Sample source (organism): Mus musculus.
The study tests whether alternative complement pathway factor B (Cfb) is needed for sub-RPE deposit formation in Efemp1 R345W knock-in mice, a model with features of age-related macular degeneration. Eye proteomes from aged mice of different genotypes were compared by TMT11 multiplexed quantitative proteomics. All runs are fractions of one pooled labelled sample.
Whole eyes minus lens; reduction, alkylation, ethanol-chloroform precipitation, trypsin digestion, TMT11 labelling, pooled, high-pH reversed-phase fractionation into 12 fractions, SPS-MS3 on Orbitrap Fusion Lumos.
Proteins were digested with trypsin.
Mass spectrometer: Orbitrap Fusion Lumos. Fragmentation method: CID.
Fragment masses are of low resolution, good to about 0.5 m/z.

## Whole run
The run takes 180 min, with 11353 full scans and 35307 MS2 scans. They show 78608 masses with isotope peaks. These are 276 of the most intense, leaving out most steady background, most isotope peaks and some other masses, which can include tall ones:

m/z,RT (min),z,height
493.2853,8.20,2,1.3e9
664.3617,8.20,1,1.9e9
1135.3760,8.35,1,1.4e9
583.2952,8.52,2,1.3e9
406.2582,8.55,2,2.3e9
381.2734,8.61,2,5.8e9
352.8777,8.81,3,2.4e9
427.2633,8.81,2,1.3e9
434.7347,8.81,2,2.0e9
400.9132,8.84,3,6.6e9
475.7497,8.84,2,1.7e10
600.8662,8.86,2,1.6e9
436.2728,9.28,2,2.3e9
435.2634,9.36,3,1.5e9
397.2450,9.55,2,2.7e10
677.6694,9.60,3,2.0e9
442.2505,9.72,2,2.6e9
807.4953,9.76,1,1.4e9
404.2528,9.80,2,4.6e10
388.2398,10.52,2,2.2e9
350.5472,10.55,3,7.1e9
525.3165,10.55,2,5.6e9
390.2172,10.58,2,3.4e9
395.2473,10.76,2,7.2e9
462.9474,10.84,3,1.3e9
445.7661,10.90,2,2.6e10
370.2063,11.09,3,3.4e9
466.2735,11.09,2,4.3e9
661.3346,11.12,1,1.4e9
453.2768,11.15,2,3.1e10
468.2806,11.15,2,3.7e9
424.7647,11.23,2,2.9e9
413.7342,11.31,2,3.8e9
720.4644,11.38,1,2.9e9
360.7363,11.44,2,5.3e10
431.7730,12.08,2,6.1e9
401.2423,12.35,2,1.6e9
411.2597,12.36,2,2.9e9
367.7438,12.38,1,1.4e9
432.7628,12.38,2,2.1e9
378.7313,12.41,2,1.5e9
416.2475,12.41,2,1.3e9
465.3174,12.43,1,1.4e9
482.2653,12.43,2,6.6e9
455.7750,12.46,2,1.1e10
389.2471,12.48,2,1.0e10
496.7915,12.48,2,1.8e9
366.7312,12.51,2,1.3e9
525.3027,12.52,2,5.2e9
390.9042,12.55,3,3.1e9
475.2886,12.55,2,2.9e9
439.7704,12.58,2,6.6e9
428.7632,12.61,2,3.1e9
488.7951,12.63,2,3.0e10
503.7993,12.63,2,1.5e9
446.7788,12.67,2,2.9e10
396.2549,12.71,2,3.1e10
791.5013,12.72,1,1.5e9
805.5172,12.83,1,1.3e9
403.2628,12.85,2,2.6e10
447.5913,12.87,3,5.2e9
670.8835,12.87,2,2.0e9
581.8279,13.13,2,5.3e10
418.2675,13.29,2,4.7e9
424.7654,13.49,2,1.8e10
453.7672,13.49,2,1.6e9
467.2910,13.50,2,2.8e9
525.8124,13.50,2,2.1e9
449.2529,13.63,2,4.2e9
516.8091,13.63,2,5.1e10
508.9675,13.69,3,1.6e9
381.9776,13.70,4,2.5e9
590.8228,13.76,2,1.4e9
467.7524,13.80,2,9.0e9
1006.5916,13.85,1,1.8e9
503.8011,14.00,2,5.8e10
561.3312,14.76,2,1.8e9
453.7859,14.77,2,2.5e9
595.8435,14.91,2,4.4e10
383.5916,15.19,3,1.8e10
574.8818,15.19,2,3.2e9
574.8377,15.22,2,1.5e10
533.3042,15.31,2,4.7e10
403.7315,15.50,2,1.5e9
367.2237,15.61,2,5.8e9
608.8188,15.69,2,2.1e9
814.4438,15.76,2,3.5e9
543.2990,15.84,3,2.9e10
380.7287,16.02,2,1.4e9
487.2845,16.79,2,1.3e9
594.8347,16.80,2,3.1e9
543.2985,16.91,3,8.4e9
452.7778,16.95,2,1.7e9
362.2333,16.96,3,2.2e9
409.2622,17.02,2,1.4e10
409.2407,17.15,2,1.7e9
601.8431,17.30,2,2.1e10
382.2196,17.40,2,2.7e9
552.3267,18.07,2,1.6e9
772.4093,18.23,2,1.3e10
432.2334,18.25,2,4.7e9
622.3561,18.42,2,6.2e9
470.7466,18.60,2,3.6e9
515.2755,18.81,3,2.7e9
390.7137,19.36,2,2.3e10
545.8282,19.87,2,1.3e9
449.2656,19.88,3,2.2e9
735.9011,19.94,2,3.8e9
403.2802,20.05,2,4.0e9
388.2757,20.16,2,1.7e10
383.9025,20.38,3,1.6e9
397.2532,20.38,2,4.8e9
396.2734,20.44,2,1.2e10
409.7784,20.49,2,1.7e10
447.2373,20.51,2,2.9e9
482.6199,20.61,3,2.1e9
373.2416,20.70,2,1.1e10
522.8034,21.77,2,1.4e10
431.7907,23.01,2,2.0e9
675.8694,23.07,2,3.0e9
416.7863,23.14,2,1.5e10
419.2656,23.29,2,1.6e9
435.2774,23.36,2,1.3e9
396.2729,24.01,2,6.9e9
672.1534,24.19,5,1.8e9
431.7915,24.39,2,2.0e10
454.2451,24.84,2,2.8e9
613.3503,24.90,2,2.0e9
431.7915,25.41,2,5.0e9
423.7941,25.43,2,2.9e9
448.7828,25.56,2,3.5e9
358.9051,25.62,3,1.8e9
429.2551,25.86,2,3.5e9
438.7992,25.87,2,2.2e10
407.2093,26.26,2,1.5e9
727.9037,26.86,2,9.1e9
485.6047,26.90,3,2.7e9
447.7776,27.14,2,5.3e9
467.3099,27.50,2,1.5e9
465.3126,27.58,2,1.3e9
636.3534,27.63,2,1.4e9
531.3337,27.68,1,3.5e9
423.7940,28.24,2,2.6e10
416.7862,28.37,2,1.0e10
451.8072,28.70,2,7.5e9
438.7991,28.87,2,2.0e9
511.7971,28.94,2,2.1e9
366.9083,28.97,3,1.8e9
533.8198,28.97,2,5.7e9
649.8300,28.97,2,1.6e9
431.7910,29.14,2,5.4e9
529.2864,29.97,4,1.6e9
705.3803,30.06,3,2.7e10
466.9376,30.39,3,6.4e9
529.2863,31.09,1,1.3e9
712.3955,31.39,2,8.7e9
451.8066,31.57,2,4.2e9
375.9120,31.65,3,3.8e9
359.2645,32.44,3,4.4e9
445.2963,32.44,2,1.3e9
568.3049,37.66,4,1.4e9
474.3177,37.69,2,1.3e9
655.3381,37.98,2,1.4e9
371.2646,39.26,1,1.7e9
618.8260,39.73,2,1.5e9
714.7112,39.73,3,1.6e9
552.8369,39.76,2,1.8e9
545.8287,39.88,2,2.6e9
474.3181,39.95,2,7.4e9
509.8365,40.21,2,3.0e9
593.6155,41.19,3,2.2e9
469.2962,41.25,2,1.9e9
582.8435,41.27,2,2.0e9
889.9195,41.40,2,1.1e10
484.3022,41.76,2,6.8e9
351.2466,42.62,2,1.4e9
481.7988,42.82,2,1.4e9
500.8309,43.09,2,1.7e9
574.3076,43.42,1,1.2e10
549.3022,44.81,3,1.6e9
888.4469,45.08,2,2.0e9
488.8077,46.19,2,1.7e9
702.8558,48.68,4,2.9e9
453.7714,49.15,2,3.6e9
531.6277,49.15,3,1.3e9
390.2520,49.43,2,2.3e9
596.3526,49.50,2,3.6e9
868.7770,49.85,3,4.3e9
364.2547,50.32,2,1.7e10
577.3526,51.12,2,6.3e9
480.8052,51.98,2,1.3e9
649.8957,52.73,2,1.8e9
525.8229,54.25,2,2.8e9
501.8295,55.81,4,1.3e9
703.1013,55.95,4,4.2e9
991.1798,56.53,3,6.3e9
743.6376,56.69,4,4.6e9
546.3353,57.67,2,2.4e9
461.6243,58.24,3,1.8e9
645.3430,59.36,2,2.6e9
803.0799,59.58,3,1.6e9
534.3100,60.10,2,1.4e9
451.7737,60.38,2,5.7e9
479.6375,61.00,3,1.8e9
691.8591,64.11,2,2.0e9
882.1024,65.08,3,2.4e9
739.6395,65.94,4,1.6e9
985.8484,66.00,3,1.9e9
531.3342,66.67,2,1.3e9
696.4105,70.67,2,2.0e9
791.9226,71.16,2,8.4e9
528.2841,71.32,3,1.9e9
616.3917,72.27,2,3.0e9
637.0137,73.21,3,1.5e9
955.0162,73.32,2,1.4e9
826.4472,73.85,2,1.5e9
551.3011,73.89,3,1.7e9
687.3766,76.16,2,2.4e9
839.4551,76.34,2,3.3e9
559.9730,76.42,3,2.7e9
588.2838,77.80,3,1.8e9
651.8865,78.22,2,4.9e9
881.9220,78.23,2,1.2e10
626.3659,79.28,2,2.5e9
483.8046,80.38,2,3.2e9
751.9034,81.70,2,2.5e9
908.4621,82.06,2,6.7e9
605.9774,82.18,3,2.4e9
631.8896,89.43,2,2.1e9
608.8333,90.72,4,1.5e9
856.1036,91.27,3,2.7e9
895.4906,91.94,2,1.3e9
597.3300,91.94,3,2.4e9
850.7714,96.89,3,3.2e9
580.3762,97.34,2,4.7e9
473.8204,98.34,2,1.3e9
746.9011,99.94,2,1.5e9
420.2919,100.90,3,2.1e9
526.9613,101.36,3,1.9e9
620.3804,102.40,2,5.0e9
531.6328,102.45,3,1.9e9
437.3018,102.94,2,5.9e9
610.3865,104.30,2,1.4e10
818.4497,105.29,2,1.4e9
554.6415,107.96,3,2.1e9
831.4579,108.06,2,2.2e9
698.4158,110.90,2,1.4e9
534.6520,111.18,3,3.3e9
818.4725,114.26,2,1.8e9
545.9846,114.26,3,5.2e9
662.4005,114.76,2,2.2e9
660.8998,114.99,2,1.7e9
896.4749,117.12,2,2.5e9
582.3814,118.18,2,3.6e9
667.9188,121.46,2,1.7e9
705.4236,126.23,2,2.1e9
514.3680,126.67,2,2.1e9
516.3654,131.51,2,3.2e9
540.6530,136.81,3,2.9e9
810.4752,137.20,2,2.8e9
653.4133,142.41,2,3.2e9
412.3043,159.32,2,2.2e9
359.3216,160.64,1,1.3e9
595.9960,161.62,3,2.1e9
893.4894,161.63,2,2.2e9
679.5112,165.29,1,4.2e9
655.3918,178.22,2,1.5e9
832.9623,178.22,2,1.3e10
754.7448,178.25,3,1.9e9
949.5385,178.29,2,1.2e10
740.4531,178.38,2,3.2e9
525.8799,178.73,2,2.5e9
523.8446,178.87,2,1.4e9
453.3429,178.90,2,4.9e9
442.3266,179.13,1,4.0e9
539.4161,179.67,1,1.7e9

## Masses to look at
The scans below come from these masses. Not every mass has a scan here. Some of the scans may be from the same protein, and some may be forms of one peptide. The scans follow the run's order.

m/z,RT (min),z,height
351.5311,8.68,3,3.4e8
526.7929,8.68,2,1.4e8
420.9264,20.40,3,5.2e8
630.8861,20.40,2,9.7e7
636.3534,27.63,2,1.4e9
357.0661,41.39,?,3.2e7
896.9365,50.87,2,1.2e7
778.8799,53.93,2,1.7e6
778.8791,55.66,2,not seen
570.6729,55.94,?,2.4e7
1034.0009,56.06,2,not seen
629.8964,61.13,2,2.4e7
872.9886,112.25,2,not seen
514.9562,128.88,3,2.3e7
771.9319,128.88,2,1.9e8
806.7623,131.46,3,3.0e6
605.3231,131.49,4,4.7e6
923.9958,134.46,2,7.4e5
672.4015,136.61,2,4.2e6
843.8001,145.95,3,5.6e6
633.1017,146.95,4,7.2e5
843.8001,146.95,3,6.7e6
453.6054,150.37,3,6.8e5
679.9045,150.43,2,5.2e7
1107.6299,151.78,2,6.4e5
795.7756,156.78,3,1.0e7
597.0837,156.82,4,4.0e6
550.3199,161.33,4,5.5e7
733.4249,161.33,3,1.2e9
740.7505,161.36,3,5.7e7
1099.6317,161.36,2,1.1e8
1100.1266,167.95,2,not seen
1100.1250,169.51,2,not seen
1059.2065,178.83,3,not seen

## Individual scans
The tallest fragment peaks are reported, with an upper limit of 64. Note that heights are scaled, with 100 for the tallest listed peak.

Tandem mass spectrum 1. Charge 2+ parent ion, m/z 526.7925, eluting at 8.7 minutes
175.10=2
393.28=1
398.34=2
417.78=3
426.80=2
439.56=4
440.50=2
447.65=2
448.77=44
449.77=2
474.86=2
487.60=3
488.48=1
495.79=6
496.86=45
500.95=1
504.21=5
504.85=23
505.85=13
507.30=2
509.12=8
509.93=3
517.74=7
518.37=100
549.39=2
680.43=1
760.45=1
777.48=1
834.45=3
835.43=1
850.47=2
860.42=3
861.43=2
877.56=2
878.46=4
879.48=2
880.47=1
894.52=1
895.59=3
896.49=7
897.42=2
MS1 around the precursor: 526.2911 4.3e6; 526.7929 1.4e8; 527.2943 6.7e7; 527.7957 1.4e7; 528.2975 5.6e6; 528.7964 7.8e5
Peak labels: 175.10: y1 +R | 504.21: y5 | 549.39: b2 +(+229.16)-YR | 878.46: b6 | 860.42: b6-H2O | 517.74: precursor-H2O^2 | 879.48: b6 13C
Putative IDs:
1) (+229.16)-YRGGNTR (98%)
From: Collagen alpha-1(XII) chain (Col12a1, Q60847)

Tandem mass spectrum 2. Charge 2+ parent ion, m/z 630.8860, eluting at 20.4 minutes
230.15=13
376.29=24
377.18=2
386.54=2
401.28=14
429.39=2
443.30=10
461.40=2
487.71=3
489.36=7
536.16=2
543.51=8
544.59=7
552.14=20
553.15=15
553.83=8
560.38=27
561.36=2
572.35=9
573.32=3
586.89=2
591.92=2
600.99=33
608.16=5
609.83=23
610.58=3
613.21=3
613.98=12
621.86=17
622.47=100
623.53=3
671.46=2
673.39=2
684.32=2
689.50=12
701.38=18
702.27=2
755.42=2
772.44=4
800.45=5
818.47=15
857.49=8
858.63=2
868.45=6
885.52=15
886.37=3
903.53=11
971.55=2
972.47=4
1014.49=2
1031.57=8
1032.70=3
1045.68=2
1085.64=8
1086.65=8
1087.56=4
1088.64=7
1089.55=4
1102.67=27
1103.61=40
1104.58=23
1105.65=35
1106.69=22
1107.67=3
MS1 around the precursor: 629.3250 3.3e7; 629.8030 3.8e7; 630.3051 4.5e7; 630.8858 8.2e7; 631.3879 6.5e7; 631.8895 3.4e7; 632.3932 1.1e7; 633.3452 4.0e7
Peak labels: 376.29: y1 +K(+229.16) | 489.36: y2 +I | 560.38: y3 +A | 689.50: y4 +E | 818.47: y5 +E | 443.30: b2 +(+229.16)-GR | 572.35: b3 +E | 701.38: b4 +E | 772.44: b5 +A | 885.52: b6 +I | 671.46: y4-H2O | 800.45: y5-H2O | 684.32: b4-NH3 | 755.42: b5-NH3 | 868.45: b6-NH3 | 857.49: a6 | 621.86: precursor-H2O^2 | 377.18: y1 13C | 561.36: y3 13C | 573.32: b3 13C | 702.27: b4 13C | 886.37: b6 13C
Putative IDs:
1) (+229.16)-GREEAIK(+229.16) (99%)
From: Myosin-11 (Myh11, O08638)

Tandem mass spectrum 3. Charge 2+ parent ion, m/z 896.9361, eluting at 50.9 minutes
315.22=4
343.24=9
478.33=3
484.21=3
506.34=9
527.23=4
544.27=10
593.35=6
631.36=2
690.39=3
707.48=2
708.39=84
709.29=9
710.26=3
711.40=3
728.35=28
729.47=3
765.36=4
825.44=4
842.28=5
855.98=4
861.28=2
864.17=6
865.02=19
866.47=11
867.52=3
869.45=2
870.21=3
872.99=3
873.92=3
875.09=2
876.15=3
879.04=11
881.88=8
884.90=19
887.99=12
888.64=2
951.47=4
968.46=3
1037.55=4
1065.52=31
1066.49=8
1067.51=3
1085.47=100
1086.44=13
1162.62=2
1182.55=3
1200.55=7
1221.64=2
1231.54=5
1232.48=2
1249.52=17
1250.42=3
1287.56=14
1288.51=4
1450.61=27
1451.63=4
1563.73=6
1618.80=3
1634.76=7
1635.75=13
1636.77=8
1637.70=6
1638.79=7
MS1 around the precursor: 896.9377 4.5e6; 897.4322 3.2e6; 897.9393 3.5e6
Peak labels: 544.27: y5 | 631.36: y6 +S | 728.35: y7 +P | 1085.47: y11 | 1200.55: y12 +D | 1287.56: y13 +S | 1450.61: y14 +Y | 343.24: b1 +(+229.16)-L | 506.34: b2 +Y | 593.35: b3 +S | 708.39: b4 +D | 765.36: b5 +G | 951.47: b7 +EG | 1065.52: b8 +N | 1162.62: b9 +P | 1249.52: b10 +S | 1618.80: b14 | 527.23: y5-NH3 | 711.40: y7-NH3 | 825.44: y8-NH3 | 1182.55: y12-H2O | 690.39: b4-H2O | 1231.54: b10-H2O | 315.22: a1 | 478.33: a2 | 866.47: a6 | 1037.55: a8 | 1221.64: a10 | 887.99: precursor-H2O^2 | 709.29: b4 13C | 729.47: y7 13C | 1066.49: b8 13C | 1086.44: y11 13C | 1250.42: b10 13C | 1288.51: y13 13C | 1451.63: y14 13C
Putative IDs:
1) (+229.16)-LYSDGEGNPSPSQGR (99%)
From: Collagen alpha-1(XII) chain (Col12a1, Q60847)

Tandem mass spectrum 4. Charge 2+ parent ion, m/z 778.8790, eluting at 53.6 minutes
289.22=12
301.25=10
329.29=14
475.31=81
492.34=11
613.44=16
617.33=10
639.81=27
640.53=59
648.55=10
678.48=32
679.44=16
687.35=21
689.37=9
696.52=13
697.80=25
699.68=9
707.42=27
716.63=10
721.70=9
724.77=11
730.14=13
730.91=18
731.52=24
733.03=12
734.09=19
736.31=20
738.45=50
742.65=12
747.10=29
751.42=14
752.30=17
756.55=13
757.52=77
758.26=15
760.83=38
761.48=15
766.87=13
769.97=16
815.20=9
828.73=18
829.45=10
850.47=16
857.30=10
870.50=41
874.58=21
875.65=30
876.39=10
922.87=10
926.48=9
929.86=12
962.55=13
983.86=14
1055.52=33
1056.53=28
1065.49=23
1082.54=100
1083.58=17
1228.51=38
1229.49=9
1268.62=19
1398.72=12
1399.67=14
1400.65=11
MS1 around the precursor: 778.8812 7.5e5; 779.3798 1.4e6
Peak labels: 289.22: y3 +GGR | 475.31: y5 +GE | 687.35: y7 +PD | 850.47: y8 +Y | 1065.49: y10 +SQ | 1228.51: y11 +Y | 329.29: b1 +(+229.16)-V | 492.34: b2 +Y | 707.42: b4 +SQ | 870.50: b5 +Y | 1082.54: b7 +PD | 1268.62: b9 +GE | 689.37: b4-H2O | 301.25: a1 | 769.97: precursor-H2O^2 | 1083.58: b7 13C | 1229.49: y11 13C
Putative IDs:
1) (+229.16)-VYSQYPDGEGGR (99%)
From: Collagen alpha-1(XII) chain (Col12a1, Q60847)

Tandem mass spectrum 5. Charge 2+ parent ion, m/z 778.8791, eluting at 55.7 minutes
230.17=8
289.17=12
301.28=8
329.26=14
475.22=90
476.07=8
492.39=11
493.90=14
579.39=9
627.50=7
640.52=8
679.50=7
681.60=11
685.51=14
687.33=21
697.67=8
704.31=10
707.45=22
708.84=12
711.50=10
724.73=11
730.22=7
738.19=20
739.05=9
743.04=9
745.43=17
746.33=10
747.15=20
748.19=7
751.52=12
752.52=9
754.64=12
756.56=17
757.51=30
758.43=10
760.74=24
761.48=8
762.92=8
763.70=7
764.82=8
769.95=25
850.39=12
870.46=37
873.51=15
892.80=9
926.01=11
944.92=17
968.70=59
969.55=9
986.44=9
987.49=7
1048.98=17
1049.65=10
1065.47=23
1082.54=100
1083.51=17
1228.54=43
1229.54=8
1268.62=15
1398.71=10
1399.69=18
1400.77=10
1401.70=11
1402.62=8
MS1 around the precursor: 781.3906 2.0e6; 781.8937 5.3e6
Same precursor as scan 4, but 2 min later. The peaks in common include that scan's b7, b9, y3, y5, y7, y8, y10 and y11.
Peak labels: 289.17: y3 +GGR | 475.22: y5 +GE | 687.33: y7 +PD | 850.39: y8 +Y | 1065.47: y10 +SQ | 1228.54: y11 +Y | 329.26: b1 +(+229.16)-V | 492.39: b2 +Y | 579.39: b3 +S | 707.45: b4 +Q | 870.46: b5 +Y | 1082.54: b7 +PD | 1268.62: b9 +GE | 301.28: a1 | 679.50: a4 | 769.95: precursor-H2O^2 | 476.07: y5 13C | 1083.51: b7 13C | 1229.54: y11 13C
Putative IDs:
1) (+229.16)-VYSQYPDGEGGR (99%)
From: Collagen alpha-1(XII) chain (Col12a1, Q60847)

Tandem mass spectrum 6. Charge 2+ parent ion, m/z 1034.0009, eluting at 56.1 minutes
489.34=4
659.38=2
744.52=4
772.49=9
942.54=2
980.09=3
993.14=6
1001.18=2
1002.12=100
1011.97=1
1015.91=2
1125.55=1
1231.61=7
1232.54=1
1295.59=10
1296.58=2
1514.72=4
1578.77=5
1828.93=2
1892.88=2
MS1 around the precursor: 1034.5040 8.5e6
Peak labels: -
Putative IDs: no reliable match

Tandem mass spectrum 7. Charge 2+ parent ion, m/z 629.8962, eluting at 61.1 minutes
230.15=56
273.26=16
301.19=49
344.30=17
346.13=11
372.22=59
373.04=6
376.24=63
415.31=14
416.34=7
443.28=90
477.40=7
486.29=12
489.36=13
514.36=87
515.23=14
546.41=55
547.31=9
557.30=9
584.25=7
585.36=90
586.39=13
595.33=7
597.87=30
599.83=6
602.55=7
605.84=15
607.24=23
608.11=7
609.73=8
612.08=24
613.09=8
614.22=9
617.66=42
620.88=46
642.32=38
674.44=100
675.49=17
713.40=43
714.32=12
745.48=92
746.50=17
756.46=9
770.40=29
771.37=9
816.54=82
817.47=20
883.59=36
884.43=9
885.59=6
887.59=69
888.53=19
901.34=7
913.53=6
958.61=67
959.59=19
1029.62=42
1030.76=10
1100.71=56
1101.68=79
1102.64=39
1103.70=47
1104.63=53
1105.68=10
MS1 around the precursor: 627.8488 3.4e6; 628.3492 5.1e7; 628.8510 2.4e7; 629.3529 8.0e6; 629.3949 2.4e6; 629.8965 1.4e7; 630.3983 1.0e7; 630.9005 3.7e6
Peak labels: 376.24: y1 +K(+229.16) | 489.36: y2 +L | 546.41: y3 +G | 674.44: y5 +GA | 745.48: y6 +A | 816.54: y7 +A | 887.59: y8 +A | 958.61: y9 +A | 301.19: b1 +(+229.16)-A | 372.22: b2 +A | 443.28: b3 +A | 514.36: b4 +A | 585.36: b5 +A | 642.32: b6 +G | 713.40: b7 +A | 770.40: b8 +G | 883.59: b9 +L | 273.26: a1 | 344.30: a2 | 415.31: a3 | 486.29: a4 | 620.88: precursor-H2O^2 | 373.04: b2 13C | 515.23: b4 13C | 547.31: y3 13C | 586.39: b5 13C | 675.49: y5 13C | 714.32: b7 13C | 746.50: y6 13C | 771.37: b8 13C | 817.47: y7 13C | 884.43: b9 13C | 888.53: y8 13C | 959.59: y9 13C
Putative IDs:
1) (+229.16)-AAAAAGAGLK(+229.16) (99%)
From: AHNAK nucleoprotein 2 (Ahnak2, A0A7N9VR94)

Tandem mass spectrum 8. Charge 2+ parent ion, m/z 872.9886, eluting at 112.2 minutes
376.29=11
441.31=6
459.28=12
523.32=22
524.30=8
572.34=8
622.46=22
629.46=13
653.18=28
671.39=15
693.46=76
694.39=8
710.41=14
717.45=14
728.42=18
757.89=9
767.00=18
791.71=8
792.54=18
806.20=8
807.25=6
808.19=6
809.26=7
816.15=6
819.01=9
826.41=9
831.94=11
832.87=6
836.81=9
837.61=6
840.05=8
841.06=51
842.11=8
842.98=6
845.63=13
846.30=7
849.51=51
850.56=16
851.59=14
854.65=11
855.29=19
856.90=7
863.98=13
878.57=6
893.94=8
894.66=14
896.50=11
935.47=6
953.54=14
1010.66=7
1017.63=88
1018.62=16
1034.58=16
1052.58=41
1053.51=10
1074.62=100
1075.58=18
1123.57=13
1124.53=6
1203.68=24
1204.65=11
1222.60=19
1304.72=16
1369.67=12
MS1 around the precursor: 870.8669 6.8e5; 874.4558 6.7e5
Peak labels: 376.29: y1 +K(+229.16) | 523.32: y2 +M(+15.99) | 622.46: y3 +V | 693.46: y4 +A | 792.54: y5 +V | 849.51: y6 +G | 1017.63: y8 +PA | 1074.62: y9 +G | 1203.68: y10 +E | 1304.72: y11 +T | 717.45: y12^2 +E | 767.00: y13^2 +V | 441.31: b4 | 671.39: b6 +TE | 728.42: b7 +G | 896.50: b9 +PA | 953.54: b10 +G | 1052.58: b11 +V | 1123.57: b12 +A | 1222.60: b13 +V | 1369.67: b14 +M(+15.99) | 710.41: b7-H2O | 878.57: b9-H2O | 935.47: b10-H2O | 1034.58: b11-H2O | 863.98: precursor-H2O^2 | 694.39: y4 13C | 850.56: y6 13C | 1018.62: y8 13C | 1053.51: b11 13C | 1075.58: y9 13C | 1124.53: b12 13C
Putative IDs:
1) VLVETEGPAGVAVM(+15.99)K(+229.16) (99%)
From: Enoyl-CoA delta isomerase 1, mitochondrial (Eci1, P42125)

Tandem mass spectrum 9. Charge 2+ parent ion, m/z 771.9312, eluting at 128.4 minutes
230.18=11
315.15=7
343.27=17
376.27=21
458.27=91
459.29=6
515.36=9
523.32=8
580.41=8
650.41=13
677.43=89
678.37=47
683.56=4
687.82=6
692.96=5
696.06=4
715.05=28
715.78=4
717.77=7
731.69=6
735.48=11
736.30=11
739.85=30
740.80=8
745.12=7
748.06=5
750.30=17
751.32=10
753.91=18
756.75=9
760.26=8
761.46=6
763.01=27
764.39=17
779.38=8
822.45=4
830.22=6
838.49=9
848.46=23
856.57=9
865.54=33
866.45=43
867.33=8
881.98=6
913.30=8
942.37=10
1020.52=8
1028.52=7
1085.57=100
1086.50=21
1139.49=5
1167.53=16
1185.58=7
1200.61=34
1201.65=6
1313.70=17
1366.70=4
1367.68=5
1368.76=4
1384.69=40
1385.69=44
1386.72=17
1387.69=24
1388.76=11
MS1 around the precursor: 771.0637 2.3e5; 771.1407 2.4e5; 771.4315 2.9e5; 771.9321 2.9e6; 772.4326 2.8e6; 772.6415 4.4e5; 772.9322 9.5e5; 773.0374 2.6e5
Peak labels: 376.27: y1 +K(+229.16) | 523.32: y2 +F | 580.41: y3 +G | 677.43: y4 +P | 764.39: y5 +S | 865.54: y6 +T | 1028.52: y7 +Y | 1085.57: y8 +G | 1200.61: y9 +D | 343.27: b1 +(+229.16)-L | 458.27: b2 +D | 515.36: b3 +G | 779.38: b5 +YT | 866.45: b6 +S | 1020.52: b8 +PG | 1167.53: b9 +F | 315.15: a1 | 650.41: a4 | 838.49: a6 | 848.46: b6-H2O or y6-NH3 | 763.01: precursor-H2O^2 | 459.29: b2 13C | 867.33: b6 13C | 1086.50: y8 13C | 1201.65: y9 13C
Putative IDs:
1) (+229.16)-LDGYTSPGFK(+229.16) (99%)
From: Collagen alpha-1(XII) chain (Col12a1, Q60847)

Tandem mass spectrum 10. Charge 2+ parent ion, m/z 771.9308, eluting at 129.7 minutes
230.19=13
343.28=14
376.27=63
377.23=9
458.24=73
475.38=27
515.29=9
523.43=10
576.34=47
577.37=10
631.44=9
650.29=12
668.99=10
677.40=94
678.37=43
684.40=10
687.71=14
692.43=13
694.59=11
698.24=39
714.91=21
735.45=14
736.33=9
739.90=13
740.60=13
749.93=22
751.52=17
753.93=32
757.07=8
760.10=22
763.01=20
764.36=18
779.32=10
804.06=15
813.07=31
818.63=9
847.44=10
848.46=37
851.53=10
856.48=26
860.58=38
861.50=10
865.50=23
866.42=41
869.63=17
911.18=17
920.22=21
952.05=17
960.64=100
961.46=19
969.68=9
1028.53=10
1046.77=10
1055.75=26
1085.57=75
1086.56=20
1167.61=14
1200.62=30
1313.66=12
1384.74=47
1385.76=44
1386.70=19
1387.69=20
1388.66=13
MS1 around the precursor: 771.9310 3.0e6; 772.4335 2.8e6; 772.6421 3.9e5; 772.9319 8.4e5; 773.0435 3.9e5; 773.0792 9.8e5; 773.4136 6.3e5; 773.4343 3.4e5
Same precursor as scan 9. The peaks in common include scan 9's y1, y2, y4, y5, y6, y7, y8 and y9.
Peak labels: 376.27: y1 +K(+229.16) | 523.43: y2 +F | 677.40: y4 +PG | 764.36: y5 +S | 865.50: y6 +T | 1028.53: y7 +Y | 1085.57: y8 +G | 1200.62: y9 +D | 343.28: b1 +(+229.16)-L | 458.24: b2 +D | 515.29: b3 +G | 779.32: b5 +YT | 866.42: b6 +S | 1167.61: b9 +PGF | 847.44: y6-H2O | 650.29: a4 | 848.46: b6-H2O or y6-NH3 | 763.01: precursor-H2O^2 | 377.23: y1 13C | 1086.56: y8 13C
Putative IDs:
1) (+229.16)-LDGYTSPGFK(+229.16) (99%)
From: Collagen alpha-1(XII) chain (Col12a1, Q60847)

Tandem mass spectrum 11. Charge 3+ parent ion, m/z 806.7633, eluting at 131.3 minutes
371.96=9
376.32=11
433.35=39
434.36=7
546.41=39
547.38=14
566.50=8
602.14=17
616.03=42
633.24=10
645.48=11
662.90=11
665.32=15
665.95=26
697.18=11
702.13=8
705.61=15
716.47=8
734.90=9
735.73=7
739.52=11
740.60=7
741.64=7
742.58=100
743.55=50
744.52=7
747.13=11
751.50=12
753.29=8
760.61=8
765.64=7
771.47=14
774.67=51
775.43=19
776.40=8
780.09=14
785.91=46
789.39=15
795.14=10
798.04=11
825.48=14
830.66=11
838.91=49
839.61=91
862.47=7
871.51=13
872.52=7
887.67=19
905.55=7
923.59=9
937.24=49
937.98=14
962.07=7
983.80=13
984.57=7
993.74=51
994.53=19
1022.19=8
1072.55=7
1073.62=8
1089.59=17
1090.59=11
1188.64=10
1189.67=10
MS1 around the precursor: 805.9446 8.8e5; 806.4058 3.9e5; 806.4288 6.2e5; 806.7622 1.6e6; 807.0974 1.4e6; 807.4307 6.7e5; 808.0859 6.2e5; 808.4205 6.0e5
Peak labels: 376.32: y1 +K(+229.16) | 433.35: y2 +G | 546.41: y3 +L | 645.48: y4 +V | 742.58: y5 +P | 371.96: y5^2 | 871.51: y6 +E | 1089.59: y7 +W(+31.99) | 1188.64: y8 +V | 825.48: y12^2 | 937.98: y14^2 +HS | 566.50: b8^2 | 616.03: b9^2 +V | 665.32: b10^2 +V | 774.67: b11^2 +W(+31.99) | 838.91: b12^2 +E | 887.67: b13^2 +P | 937.24: b14^2 +V | 993.74: b15^2 +L | 1022.19: b16^2 +G | 1072.55: y7-NH3 | 751.50: b5-H2O | 765.64: b11-H2O^2 | 434.36: y2 13C | 547.38: y3 13C | 743.55: y5 13C | 872.52: y6 13C | 1090.59: y7 13C
Putative IDs:
1) (+229.16)-DVTHSTM(+15.99)NVVW(+31.99)EPVLGK(+229.16) (85%)
2) none of these (15%)
From: Collagen alpha-1(XII) chain (Col12a1, Q60847)

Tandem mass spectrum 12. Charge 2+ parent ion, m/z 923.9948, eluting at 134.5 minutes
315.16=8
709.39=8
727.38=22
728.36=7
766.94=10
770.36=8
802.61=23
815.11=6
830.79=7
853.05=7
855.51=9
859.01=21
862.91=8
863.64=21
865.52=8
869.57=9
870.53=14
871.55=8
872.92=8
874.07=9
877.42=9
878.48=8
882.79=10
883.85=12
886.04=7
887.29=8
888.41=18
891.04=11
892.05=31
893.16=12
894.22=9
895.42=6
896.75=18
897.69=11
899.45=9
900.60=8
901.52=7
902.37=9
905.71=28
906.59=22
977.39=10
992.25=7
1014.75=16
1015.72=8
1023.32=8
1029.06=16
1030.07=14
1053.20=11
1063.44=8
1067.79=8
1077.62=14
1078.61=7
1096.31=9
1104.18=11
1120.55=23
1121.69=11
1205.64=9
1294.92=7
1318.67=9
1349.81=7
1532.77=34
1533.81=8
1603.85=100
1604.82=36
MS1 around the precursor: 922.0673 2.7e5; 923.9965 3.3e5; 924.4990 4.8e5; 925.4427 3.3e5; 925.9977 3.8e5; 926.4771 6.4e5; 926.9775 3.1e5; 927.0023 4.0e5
Peak labels: 315.16: y3 +APQ | 770.36: y7 | 869.57: y8 +V | 1120.55: y11 +PPG | 727.38: b5 | 1077.62: b9 | 1205.64: b10 +Q | 1318.67: b11 +L | 1532.77: b13 +DV | 1603.85: b14 +A | 709.39: b5-H2O | 728.36: b5 13C | 1078.61: b9 13C | 1121.69: y11 13C | 1533.81: b13 13C | 1604.82: b14 13C
Putative IDs:
1) (+229.16)-QQGPSPPGVQLDVAPQ (99%)
From: Bcl-2-like protein 13 (Bcl2l13, P59017)

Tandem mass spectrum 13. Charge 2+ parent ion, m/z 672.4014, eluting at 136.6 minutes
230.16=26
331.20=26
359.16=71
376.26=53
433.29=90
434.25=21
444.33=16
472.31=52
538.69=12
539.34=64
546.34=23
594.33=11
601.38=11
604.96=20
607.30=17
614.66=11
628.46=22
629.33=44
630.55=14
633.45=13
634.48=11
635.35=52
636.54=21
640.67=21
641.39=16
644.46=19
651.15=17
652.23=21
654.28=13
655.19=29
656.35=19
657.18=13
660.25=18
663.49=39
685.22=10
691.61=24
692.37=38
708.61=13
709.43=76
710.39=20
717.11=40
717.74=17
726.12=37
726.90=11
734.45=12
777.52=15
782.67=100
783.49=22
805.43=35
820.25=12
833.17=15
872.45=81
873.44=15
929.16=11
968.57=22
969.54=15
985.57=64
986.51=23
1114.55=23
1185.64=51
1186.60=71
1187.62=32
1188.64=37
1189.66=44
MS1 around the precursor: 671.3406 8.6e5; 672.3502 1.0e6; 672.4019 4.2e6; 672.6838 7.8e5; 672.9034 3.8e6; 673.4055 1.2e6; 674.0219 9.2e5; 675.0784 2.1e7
Peak labels: 376.26: y1 +K(+229.16) | 539.34: y2 +Y | 709.43: y4 +GL | 872.45: y5 +Y | 985.57: y6 +L | 359.16: b1 +(+229.16)-E | 472.31: b2 +L | 635.35: b3 +Y | 692.37: b4 +G | 805.43: b5 +L | 331.20: a1 | 444.33: a2 | 607.30: a3 | 968.57: b6 or y6-NH3 | 663.49: precursor-H2O^2 | 636.54: b3 13C | 710.39: y4 13C | 873.44: y5 13C | 986.51: y6 13C
Putative IDs:
1) (+229.16)-ELYGLYK(+229.16) (99%)
From: Acyl-CoA-binding domain-containing protein 7 (Acbd7, Q9D258)

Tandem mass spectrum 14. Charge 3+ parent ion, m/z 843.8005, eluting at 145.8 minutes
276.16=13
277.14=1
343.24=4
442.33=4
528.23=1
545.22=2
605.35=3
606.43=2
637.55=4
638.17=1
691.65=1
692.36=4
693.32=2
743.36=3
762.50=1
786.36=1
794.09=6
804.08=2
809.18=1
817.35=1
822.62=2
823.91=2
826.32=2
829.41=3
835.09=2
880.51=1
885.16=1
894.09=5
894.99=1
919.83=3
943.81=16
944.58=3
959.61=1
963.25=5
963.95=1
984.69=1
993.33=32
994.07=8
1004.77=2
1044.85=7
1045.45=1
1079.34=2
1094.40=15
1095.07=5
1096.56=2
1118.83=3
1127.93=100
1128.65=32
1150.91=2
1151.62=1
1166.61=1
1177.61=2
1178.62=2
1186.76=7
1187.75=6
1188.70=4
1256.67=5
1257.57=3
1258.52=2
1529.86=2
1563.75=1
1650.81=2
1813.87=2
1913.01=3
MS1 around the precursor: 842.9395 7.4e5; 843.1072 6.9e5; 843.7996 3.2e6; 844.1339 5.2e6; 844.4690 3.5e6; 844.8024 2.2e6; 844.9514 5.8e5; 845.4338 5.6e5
Peak labels: 276.16: y2 +TR | 545.22: y5 +PGN(+0.98) | 743.36: y7 +VV | 919.83: y18^2 | 963.25: y19^2 +S | 1044.85: y20^2 +Y | 1094.40: y21^2 +V | 343.24: b1 +(+229.16)-I | 442.33: b2 +V | 605.35: b3 +Y | 692.36: b4 +S | 959.61: b7 +PVA | 637.55: b10^2 +GTR | 794.09: b13^2 +PSE | 894.09: b15^2 +SI | 943.81: b16^2 +V | 993.33: b17^2 +V | 1127.93: b20^2 +PGN(+0.98) | 1178.62: b21^2 +T | 1118.83: b20-H2O^2 | 693.32: b4 13C
Putative IDs:
1) (+229.16)-IVYSPVAGTRPSESIVVPGN(+0.98)TR (99%)
From: Collagen alpha-1(XII) chain (Col12a1, Q60847)

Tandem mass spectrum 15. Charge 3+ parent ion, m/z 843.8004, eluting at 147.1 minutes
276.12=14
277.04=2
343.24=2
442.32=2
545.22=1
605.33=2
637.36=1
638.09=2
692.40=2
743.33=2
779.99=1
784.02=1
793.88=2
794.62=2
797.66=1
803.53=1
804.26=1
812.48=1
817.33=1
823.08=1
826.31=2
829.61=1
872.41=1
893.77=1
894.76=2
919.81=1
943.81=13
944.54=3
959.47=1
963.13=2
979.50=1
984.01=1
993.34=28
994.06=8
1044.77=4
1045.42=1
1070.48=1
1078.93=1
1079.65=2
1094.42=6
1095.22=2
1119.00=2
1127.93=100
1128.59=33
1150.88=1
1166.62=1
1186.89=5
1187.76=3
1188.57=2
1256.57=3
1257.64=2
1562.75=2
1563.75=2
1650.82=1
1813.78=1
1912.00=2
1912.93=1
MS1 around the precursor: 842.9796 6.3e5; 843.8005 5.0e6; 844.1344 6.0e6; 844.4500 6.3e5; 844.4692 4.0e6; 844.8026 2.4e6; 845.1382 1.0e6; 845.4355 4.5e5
The same precursor as scan 14. Shared peaks include scan 14's b2, b4, b16^2, b17^2, b20^2, y2, y20^2 and y21^2.
Peak labels: 276.12: y2 +TR | 1256.57: y12 | 1044.77: y20^2 | 1094.42: y21^2 +V | 343.24: b1 +(+229.16)-I | 442.32: b2 +V | 692.40: b4 +YS | 943.81: b16^2 | 993.34: b17^2 +V | 1127.93: b20^2 +PGN(+0.98) | 1257.64: y12 13C
Putative IDs:
1) (+229.16)-IVYSPVAGTRPSESIVVPGN(+0.98)TR (99%)
From: Collagen alpha-1(XII) chain (Col12a1, Q60847)

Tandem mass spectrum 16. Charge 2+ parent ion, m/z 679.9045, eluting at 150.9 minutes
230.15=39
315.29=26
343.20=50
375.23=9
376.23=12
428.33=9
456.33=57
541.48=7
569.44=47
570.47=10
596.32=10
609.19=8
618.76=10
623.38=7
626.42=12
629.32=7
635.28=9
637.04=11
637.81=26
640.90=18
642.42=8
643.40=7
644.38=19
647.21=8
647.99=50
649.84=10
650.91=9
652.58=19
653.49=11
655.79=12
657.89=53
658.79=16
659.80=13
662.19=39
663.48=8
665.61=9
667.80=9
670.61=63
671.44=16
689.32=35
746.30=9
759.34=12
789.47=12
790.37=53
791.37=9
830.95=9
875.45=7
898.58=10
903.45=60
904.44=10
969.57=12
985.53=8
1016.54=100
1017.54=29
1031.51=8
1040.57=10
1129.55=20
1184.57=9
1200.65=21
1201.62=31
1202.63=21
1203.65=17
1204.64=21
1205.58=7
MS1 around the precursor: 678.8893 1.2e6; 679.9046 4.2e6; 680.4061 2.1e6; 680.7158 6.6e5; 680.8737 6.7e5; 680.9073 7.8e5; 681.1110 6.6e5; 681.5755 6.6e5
Peak labels: 689.32: y7 | 790.37: y8 +T | 903.45: y9 +L | 1016.54: y10 +L | 343.20: b1 +(+229.16)-I | 456.33: b2 +L | 569.44: b3 +L | 898.58: b6 +TPM | 969.57: b7 +A | 1040.57: b8 +A | 1184.57: b10 +GS | 315.29: a1 | 428.33: a2 | 541.48: a3 | 642.42: a4 | 570.47: b3 13C | 791.37: y8 13C | 904.44: y9 13C | 1017.54: y10 13C
Putative IDs:
1) (+229.16)-ILLTPMAAGSR (99%)
From: Collagen alpha-1(XII) chain (Col12a1, Q60847)

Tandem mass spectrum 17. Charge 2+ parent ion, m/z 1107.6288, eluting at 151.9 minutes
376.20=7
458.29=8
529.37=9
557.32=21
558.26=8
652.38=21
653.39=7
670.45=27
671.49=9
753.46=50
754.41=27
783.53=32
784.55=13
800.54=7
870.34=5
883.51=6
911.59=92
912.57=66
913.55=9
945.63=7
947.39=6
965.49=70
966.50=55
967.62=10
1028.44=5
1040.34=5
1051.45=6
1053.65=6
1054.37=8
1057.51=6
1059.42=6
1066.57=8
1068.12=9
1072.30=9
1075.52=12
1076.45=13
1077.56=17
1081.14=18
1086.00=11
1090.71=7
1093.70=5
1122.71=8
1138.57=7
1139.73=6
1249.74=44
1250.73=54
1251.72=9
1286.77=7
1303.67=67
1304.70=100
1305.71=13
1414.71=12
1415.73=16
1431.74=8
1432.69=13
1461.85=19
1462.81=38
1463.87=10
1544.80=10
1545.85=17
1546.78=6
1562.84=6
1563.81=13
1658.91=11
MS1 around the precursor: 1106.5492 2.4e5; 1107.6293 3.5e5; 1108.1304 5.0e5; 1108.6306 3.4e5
Peak labels: 376.20: y1 +K(+229.16) | 753.46: y4 +TP(+15.99)Y | 965.49: y6 +PD | 1303.67: y9 +PLQ | 1431.74: y10 +Q | 1544.80: y11 +L | 458.29: b2 +(+229.16)-NN | 557.32: b3 +V | 670.45: b4 +I | 783.53: b5 +L | 911.59: b6 +Q | 1249.74: b9 +PLQ | 1461.85: b11 +PD | 1562.84: b12 +T | 947.39: y6-H2O | 1075.52: y7-H2O | 1286.77: y9-NH3 | 1414.71: y10-NH3 | 1545.85: b12-NH3 | 1658.91: b13-NH3 | 529.37: a3 | 883.51: a6 | 652.38: y3 or b4-H2O | 558.26: b3 13C | 671.49: b4 13C | 754.41: y4 13C | 784.55: b5 13C | 912.57: b6 13C | 966.50: y6 13C | 1546.78: b12-NH3 13C
Putative IDs:
1) (+229.16)-NNVILQPLQPDTP(+15.99)YK(+229.16) (75%)
2) none of these (25%)
From: Collagen alpha-1(XII) chain (Col12a1, Q60847), if the peptide is right

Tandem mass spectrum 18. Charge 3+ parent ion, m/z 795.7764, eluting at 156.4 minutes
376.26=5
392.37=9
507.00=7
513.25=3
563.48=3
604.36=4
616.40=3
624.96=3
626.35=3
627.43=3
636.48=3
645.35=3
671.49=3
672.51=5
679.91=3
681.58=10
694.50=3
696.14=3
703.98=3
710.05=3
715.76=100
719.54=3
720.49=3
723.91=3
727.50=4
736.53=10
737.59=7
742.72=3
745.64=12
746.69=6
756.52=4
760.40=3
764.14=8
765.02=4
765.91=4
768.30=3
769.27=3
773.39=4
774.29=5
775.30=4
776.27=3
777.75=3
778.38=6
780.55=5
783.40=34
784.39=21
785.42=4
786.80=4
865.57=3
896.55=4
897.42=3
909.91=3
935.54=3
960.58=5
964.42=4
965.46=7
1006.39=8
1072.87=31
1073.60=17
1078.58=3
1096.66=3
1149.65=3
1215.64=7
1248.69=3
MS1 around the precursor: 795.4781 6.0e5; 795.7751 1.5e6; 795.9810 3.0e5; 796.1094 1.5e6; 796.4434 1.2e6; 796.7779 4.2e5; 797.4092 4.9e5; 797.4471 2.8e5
Peak labels: 376.26: y1 +K(+229.16) | 783.40: y4 +PM(+15.99)Y | 392.37: y4^2 | 896.55: y5 +L | 1096.66: y7 +TV | 745.64: b11^2 | 1078.58: y7-H2O | 736.53: b11-H2O^2 | 784.39: y4 13C
Putative IDs:
1) (+229.16)-LQPQTTYDITVLPM(+15.99)YK(+229.16) (90%)
From: Collagen alpha-1(XII) chain (Col12a1, Q60847)

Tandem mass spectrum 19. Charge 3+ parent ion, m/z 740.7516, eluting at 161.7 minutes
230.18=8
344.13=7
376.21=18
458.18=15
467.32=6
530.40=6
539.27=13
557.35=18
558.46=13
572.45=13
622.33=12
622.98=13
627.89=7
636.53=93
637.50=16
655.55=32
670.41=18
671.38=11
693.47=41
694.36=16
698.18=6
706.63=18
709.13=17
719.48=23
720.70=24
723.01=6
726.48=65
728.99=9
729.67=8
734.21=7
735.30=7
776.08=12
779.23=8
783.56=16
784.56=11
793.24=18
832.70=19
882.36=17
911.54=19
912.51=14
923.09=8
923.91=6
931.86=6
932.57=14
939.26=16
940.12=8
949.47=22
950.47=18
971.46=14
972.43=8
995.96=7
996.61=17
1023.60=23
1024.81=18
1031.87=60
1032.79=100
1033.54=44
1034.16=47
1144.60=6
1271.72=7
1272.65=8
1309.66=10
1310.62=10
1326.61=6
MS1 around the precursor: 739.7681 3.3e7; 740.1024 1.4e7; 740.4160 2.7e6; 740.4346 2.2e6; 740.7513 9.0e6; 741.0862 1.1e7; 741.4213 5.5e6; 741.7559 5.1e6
Peak labels: 376.21: y1 +K(+229.16) | 636.53: y3 +PY | 971.46: y6 +PD(+21.98)T | 1309.66: y9 +PLQ | 655.55: y9^2 | 776.08: y11^2 +LQ | 882.36: y13^2 +VI | 939.26: y14^2 +N | 344.13: b1 +(+229.16)-N | 458.18: b2 +N | 557.35: b3 +V | 670.41: b4 +I | 783.56: b5 +L | 911.54: b6 +Q | 793.24: b12^2 | 923.09: b14^2 +PY | 539.27: y2 or b3-H2O | 719.48: y10^2 or y4-H2O | 832.70: y12^2 or b13-H2O^2 | 637.50: y3 13C | 912.51: b6 13C | 972.43: y6 13C
Putative IDs:
1) (+229.16)-NNVILQPLQPDTPYK(+229.16) with a sodium ion in place of a proton (+21.982 Da) (unlocalised) (90%)
From: Collagen alpha-1(XII) chain (Col12a1, Q60847)

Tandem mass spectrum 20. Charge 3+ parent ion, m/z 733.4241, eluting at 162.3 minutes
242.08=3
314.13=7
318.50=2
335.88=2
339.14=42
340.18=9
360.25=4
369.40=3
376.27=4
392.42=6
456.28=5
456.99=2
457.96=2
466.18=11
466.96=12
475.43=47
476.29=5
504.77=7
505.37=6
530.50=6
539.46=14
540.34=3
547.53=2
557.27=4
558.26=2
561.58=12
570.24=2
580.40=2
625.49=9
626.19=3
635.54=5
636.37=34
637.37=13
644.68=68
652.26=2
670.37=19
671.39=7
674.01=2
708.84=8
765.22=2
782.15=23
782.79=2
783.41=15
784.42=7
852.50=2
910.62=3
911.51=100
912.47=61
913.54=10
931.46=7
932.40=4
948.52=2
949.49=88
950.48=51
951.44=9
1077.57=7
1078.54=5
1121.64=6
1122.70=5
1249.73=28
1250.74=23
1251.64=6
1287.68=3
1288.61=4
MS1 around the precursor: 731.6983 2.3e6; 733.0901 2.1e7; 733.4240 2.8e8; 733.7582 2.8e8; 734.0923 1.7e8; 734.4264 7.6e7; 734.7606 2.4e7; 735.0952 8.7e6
Against scan 19, the neutral mass is about 21.98 Da lighter. Recurring here: that scan's b3, b4, b5, b6, y1 and y3. Shifted by that mass, divided by the ion's charge: scan 19's b12^2 to 782.15, y6 to 949.49, y9 to 1287.68, y9^2 to 644.68.
Peak labels: 376.27: y1 +K(+229.16) | 636.37: y3 +PY | 369.40: y4^2 +T | 852.50: y5 +D | 949.49: y6 +P | 475.43: y6^2 | 1077.57: y7 +Q | 539.46: y7^2 | 1287.68: y9 +PL | 644.68: y9^2 | 708.84: y10^2 +Q | 557.27: b3 +(+229.16)-NNV | 670.37: b4 +I | 783.41: b5 +L | 911.51: b6 +Q | 504.77: b7^2 +P | 1121.64: b8 +L | 561.58: b8^2 | 1249.73: b9 +Q | 625.49: b9^2 | 674.01: b10^2 +P | 782.15: b12^2 +DT | 931.46: y6-H2O | 558.26: b3 13C | 637.37: y3 13C | 671.39: b4 13C | 784.42: b5 13C | 912.47: b6 13C | 932.40: y6-H2O 13C | 950.48: y6 13C | 1078.54: y7 13C | 1122.70: b8 13C | 1250.74: b9 13C
Putative IDs:
1) (+229.16)-NNVILQPLQPDTPYK(+229.16) (99%)
From: Collagen alpha-1(XII) chain (Col12a1, Q60847)

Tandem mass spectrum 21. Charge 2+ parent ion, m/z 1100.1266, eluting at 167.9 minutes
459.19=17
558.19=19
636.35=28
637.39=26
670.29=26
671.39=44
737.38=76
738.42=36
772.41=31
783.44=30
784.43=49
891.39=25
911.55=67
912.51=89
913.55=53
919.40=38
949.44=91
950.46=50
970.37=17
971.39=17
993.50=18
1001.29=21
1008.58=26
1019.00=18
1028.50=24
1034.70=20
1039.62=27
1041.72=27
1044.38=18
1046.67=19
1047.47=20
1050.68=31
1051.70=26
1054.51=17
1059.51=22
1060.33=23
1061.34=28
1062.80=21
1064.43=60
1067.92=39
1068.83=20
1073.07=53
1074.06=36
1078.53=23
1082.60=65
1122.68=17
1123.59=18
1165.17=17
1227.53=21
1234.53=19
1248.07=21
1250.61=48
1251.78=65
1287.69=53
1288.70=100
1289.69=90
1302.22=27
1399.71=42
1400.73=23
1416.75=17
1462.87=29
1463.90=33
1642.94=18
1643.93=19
Compared with scan 20, the neutral mass is about 0.99 Da heavier. Shared peaks include scan 20's y3, y6 and y9.
Peak labels: 636.35: y3 +PYK(+229.16) | 737.38: y4 +T | 949.44: y6 +PD | 1287.69: y9 +PLQ | 459.19: b2 +(+229.16)-NN(+0.98) | 558.19: b3 +V | 671.39: b4 +I | 784.43: b5 +L | 912.51: b6 +Q | 1122.68: b8 +PL | 1250.61: b9 +Q | 1462.87: b11 +PD | 1059.51: y7-H2O | 1642.94: b13-H2O | 738.42: y4 13C | 913.55: b6 13C | 950.46: y6 13C | 1463.90: b11 13C | 1643.93: b13-H2O 13C
Putative IDs:
1) (+229.16)-NN(+0.98)VILQPLQPDTPYK(+229.16) (55%)
2) (+229.16)-N(+0.98)NVILQPLQPDTPYK(+229.16) (30%)
3) (+229.16)-NNVILQPLQ(+0.98)PDTPYK(+229.16) (10%)
Localization is not certain.
From: Collagen alpha-1(XII) chain (Col12a1, Q60847)

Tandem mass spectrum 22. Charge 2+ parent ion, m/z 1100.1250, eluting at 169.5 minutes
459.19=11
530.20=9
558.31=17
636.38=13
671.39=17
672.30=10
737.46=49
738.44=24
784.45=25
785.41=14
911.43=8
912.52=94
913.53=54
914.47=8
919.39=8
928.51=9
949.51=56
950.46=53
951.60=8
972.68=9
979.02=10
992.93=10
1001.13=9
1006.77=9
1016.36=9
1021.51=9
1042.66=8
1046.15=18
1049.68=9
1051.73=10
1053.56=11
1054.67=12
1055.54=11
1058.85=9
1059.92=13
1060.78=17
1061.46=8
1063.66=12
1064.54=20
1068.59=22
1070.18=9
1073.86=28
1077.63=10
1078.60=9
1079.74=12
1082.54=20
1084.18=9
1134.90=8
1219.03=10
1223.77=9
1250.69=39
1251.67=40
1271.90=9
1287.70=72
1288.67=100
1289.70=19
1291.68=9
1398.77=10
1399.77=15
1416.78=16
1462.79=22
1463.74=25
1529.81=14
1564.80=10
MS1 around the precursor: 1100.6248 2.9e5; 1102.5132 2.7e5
Against scan 20, the neutral mass is about 0.98 Da heavier. Shared peaks include that scan's y3, y6, y7 and y9.
Peak labels: 636.38: y3 +PYK(+229.16) | 737.46: y4 +T | 949.51: y6 +PD | 1077.63: y7 +Q | 1287.70: y9 +PL | 928.51: y14^2 | 459.19: b2 +(+229.16)-NN(+0.98) | 558.31: b3 +V | 671.39: b4 +I | 784.45: b5 +L | 912.52: b6 +Q | 1250.69: b9 +PLQ | 1462.79: b11 +PD | 1398.77: y10-NH3 | 738.44: y4 13C | 785.41: b5 13C | 913.53: b6 13C | 1078.60: y7 13C | 1463.74: b11 13C
Putative IDs:
1) (+229.16)-NN(+0.98)VILQPLQPDTPYK(+229.16) (65%)
2) (+229.16)-N(+0.98)NVILQPLQPDTPYK(+229.16) (30%)
Localization is not certain.
From: Collagen alpha-1(XII) chain (Col12a1, Q60847)

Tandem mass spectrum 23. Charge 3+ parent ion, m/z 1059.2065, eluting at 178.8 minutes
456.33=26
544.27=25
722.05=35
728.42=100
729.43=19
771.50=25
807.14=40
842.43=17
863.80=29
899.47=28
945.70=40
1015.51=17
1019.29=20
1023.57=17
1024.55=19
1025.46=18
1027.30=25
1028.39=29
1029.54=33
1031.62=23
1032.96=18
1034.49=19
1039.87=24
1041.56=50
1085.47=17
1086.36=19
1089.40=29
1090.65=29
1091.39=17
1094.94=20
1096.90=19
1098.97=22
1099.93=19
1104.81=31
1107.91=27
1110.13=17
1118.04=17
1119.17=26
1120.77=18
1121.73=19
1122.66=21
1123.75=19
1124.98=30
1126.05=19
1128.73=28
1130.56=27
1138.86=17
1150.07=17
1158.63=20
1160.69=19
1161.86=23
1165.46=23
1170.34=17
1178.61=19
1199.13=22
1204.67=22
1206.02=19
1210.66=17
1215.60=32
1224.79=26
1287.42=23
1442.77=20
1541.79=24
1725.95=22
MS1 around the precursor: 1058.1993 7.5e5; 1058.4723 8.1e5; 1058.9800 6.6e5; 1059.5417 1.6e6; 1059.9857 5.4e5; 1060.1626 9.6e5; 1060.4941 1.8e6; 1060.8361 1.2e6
Against scan 3, the neutral mass is about 1382.74 Da heavier. Shared peaks include that scan's y5, y7, y11 and y13. Moved by the same mass: that scan's b1 to 1725.95 (b14 here).
Peak labels: 544.27: y5 | 728.42: y7 +PS | 842.43: y8 +N | 899.47: y9 +G | 1028.39: y10 +E | 1085.47: y11 +G | 1287.42: y13 +SD | 456.33: b2 +(+229.16)-LI | 1029.54: b7 | 1215.60: b9 +SV | 1442.77: b11 +NI | 722.05: b11^2 | 1541.79: b12 +V | 807.14: b13^2 +A | 1725.95: b14 +L | 863.80: b14^2 | 1224.79: b21^2 | 1158.63: b20-H2O^2 | 729.43: y7 13C
Putative IDs:
1) (+229.16)-LIPDTPYSVNIVALYSDGEGNPSPSQGR (90%)
From: Collagen alpha-1(XII) chain (Col12a1, Q60847)

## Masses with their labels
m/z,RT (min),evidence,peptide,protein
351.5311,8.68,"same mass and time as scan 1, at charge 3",(+229.16)-YRGGNTR,Col12a1
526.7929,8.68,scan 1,(+229.16)-YRGGNTR,Col12a1
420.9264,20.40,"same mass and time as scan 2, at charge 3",(+229.16)-GREEAIK(+229.16),Myh11
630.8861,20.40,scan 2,(+229.16)-GREEAIK(+229.16),Myh11
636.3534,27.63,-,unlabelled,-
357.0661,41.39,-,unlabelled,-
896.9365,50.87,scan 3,(+229.16)-LYSDGEGNPSPSQGR,Col12a1
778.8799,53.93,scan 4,(+229.16)-VYSQYPDGEGGR,Col12a1
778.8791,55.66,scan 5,(+229.16)-VYSQYPDGEGGR,Col12a1
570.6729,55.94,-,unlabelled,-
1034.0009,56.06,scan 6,unlabelled,-
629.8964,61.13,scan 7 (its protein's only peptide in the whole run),(+229.16)-AAAAAGAGLK(+229.16),Ahnak2 (rests on one peptide)
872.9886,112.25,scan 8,VLVETEGPAGVAVM(+15.99)K(+229.16),Eci1
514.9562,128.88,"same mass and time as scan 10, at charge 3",(+229.16)-LDGYTSPGFK(+229.16),Col12a1
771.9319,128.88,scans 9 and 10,(+229.16)-LDGYTSPGFK(+229.16),Col12a1
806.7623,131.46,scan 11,(+229.16)-DVTHSTM(+15.99)NVVW(+31.99)EPVLGK(+229.16),Col12a1
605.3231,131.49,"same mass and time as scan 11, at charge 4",(+229.16)-DVTHSTM(+15.99)NVVW(+31.99)EPVLGK(+229.16),Col12a1
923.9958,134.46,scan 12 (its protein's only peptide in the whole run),(+229.16)-QQGPSPPGVQLDVAPQ,Bcl2l13 (rests on one peptide)
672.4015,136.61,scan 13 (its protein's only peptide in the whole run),(+229.16)-ELYGLYK(+229.16),Acbd7 (rests on one peptide)
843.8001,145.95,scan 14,(+229.16)-IVYSPVAGTRPSESIVVPGN(+0.98)TR,Col12a1
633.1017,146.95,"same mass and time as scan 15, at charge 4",(+229.16)-IVYSPVAGTRPSESIVVPGN(+0.98)TR,Col12a1
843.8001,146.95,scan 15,(+229.16)-IVYSPVAGTRPSESIVVPGN(+0.98)TR,Col12a1
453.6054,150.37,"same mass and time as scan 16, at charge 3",(+229.16)-ILLTPMAAGSR,Col12a1
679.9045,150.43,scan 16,(+229.16)-ILLTPMAAGSR,Col12a1
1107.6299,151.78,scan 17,(+229.16)-NNVILQPLQPDTP(+15.99)YK(+229.16) (uncertain),"Col12a1, if the peptide is right"
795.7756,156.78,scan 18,(+229.16)-LQPQTTYDITVLPM(+15.99)YK(+229.16),Col12a1
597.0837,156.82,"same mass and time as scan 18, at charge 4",(+229.16)-LQPQTTYDITVLPM(+15.99)YK(+229.16),Col12a1
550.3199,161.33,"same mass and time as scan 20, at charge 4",(+229.16)-NNVILQPLQPDTPYK(+229.16),Col12a1
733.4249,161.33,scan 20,(+229.16)-NNVILQPLQPDTPYK(+229.16),Col12a1
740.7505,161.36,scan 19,"(+229.16)-NNVILQPLQPDTPYK(+229.16) and a sodium ion in place of a proton (+21.982 Da), position not fixed by the fragments",Col12a1
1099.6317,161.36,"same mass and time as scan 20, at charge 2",(+229.16)-NNVILQPLQPDTPYK(+229.16),Col12a1
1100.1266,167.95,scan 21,(+229.16)-NN(+0.98)VILQPLQPDTPYK(+229.16) (site uncertain),Col12a1
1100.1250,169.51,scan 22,(+229.16)-NN(+0.98)VILQPLQPDTPYK(+229.16) (site uncertain),Col12a1
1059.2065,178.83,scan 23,(+229.16)-LIPDTPYSVNIVALYSDGEGNPSPSQGR,Col12a1

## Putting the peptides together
- Scans 1, 3, 4, 5, 9, 10, 11, 14, 15, 16, 18, 19, 20, 21, 22 and 23: 10 peptides of Collagen alpha-1(XII) chain (Col12a1, Q60847). These scans cover residues 366-376, 1055-1070, 1576-1592, 1825-1836, 1968-1989, 1996-2023, 2080-2094, 2398-2404 and 2515-2524 of its 3120 residues. Scan 17 may belong here too.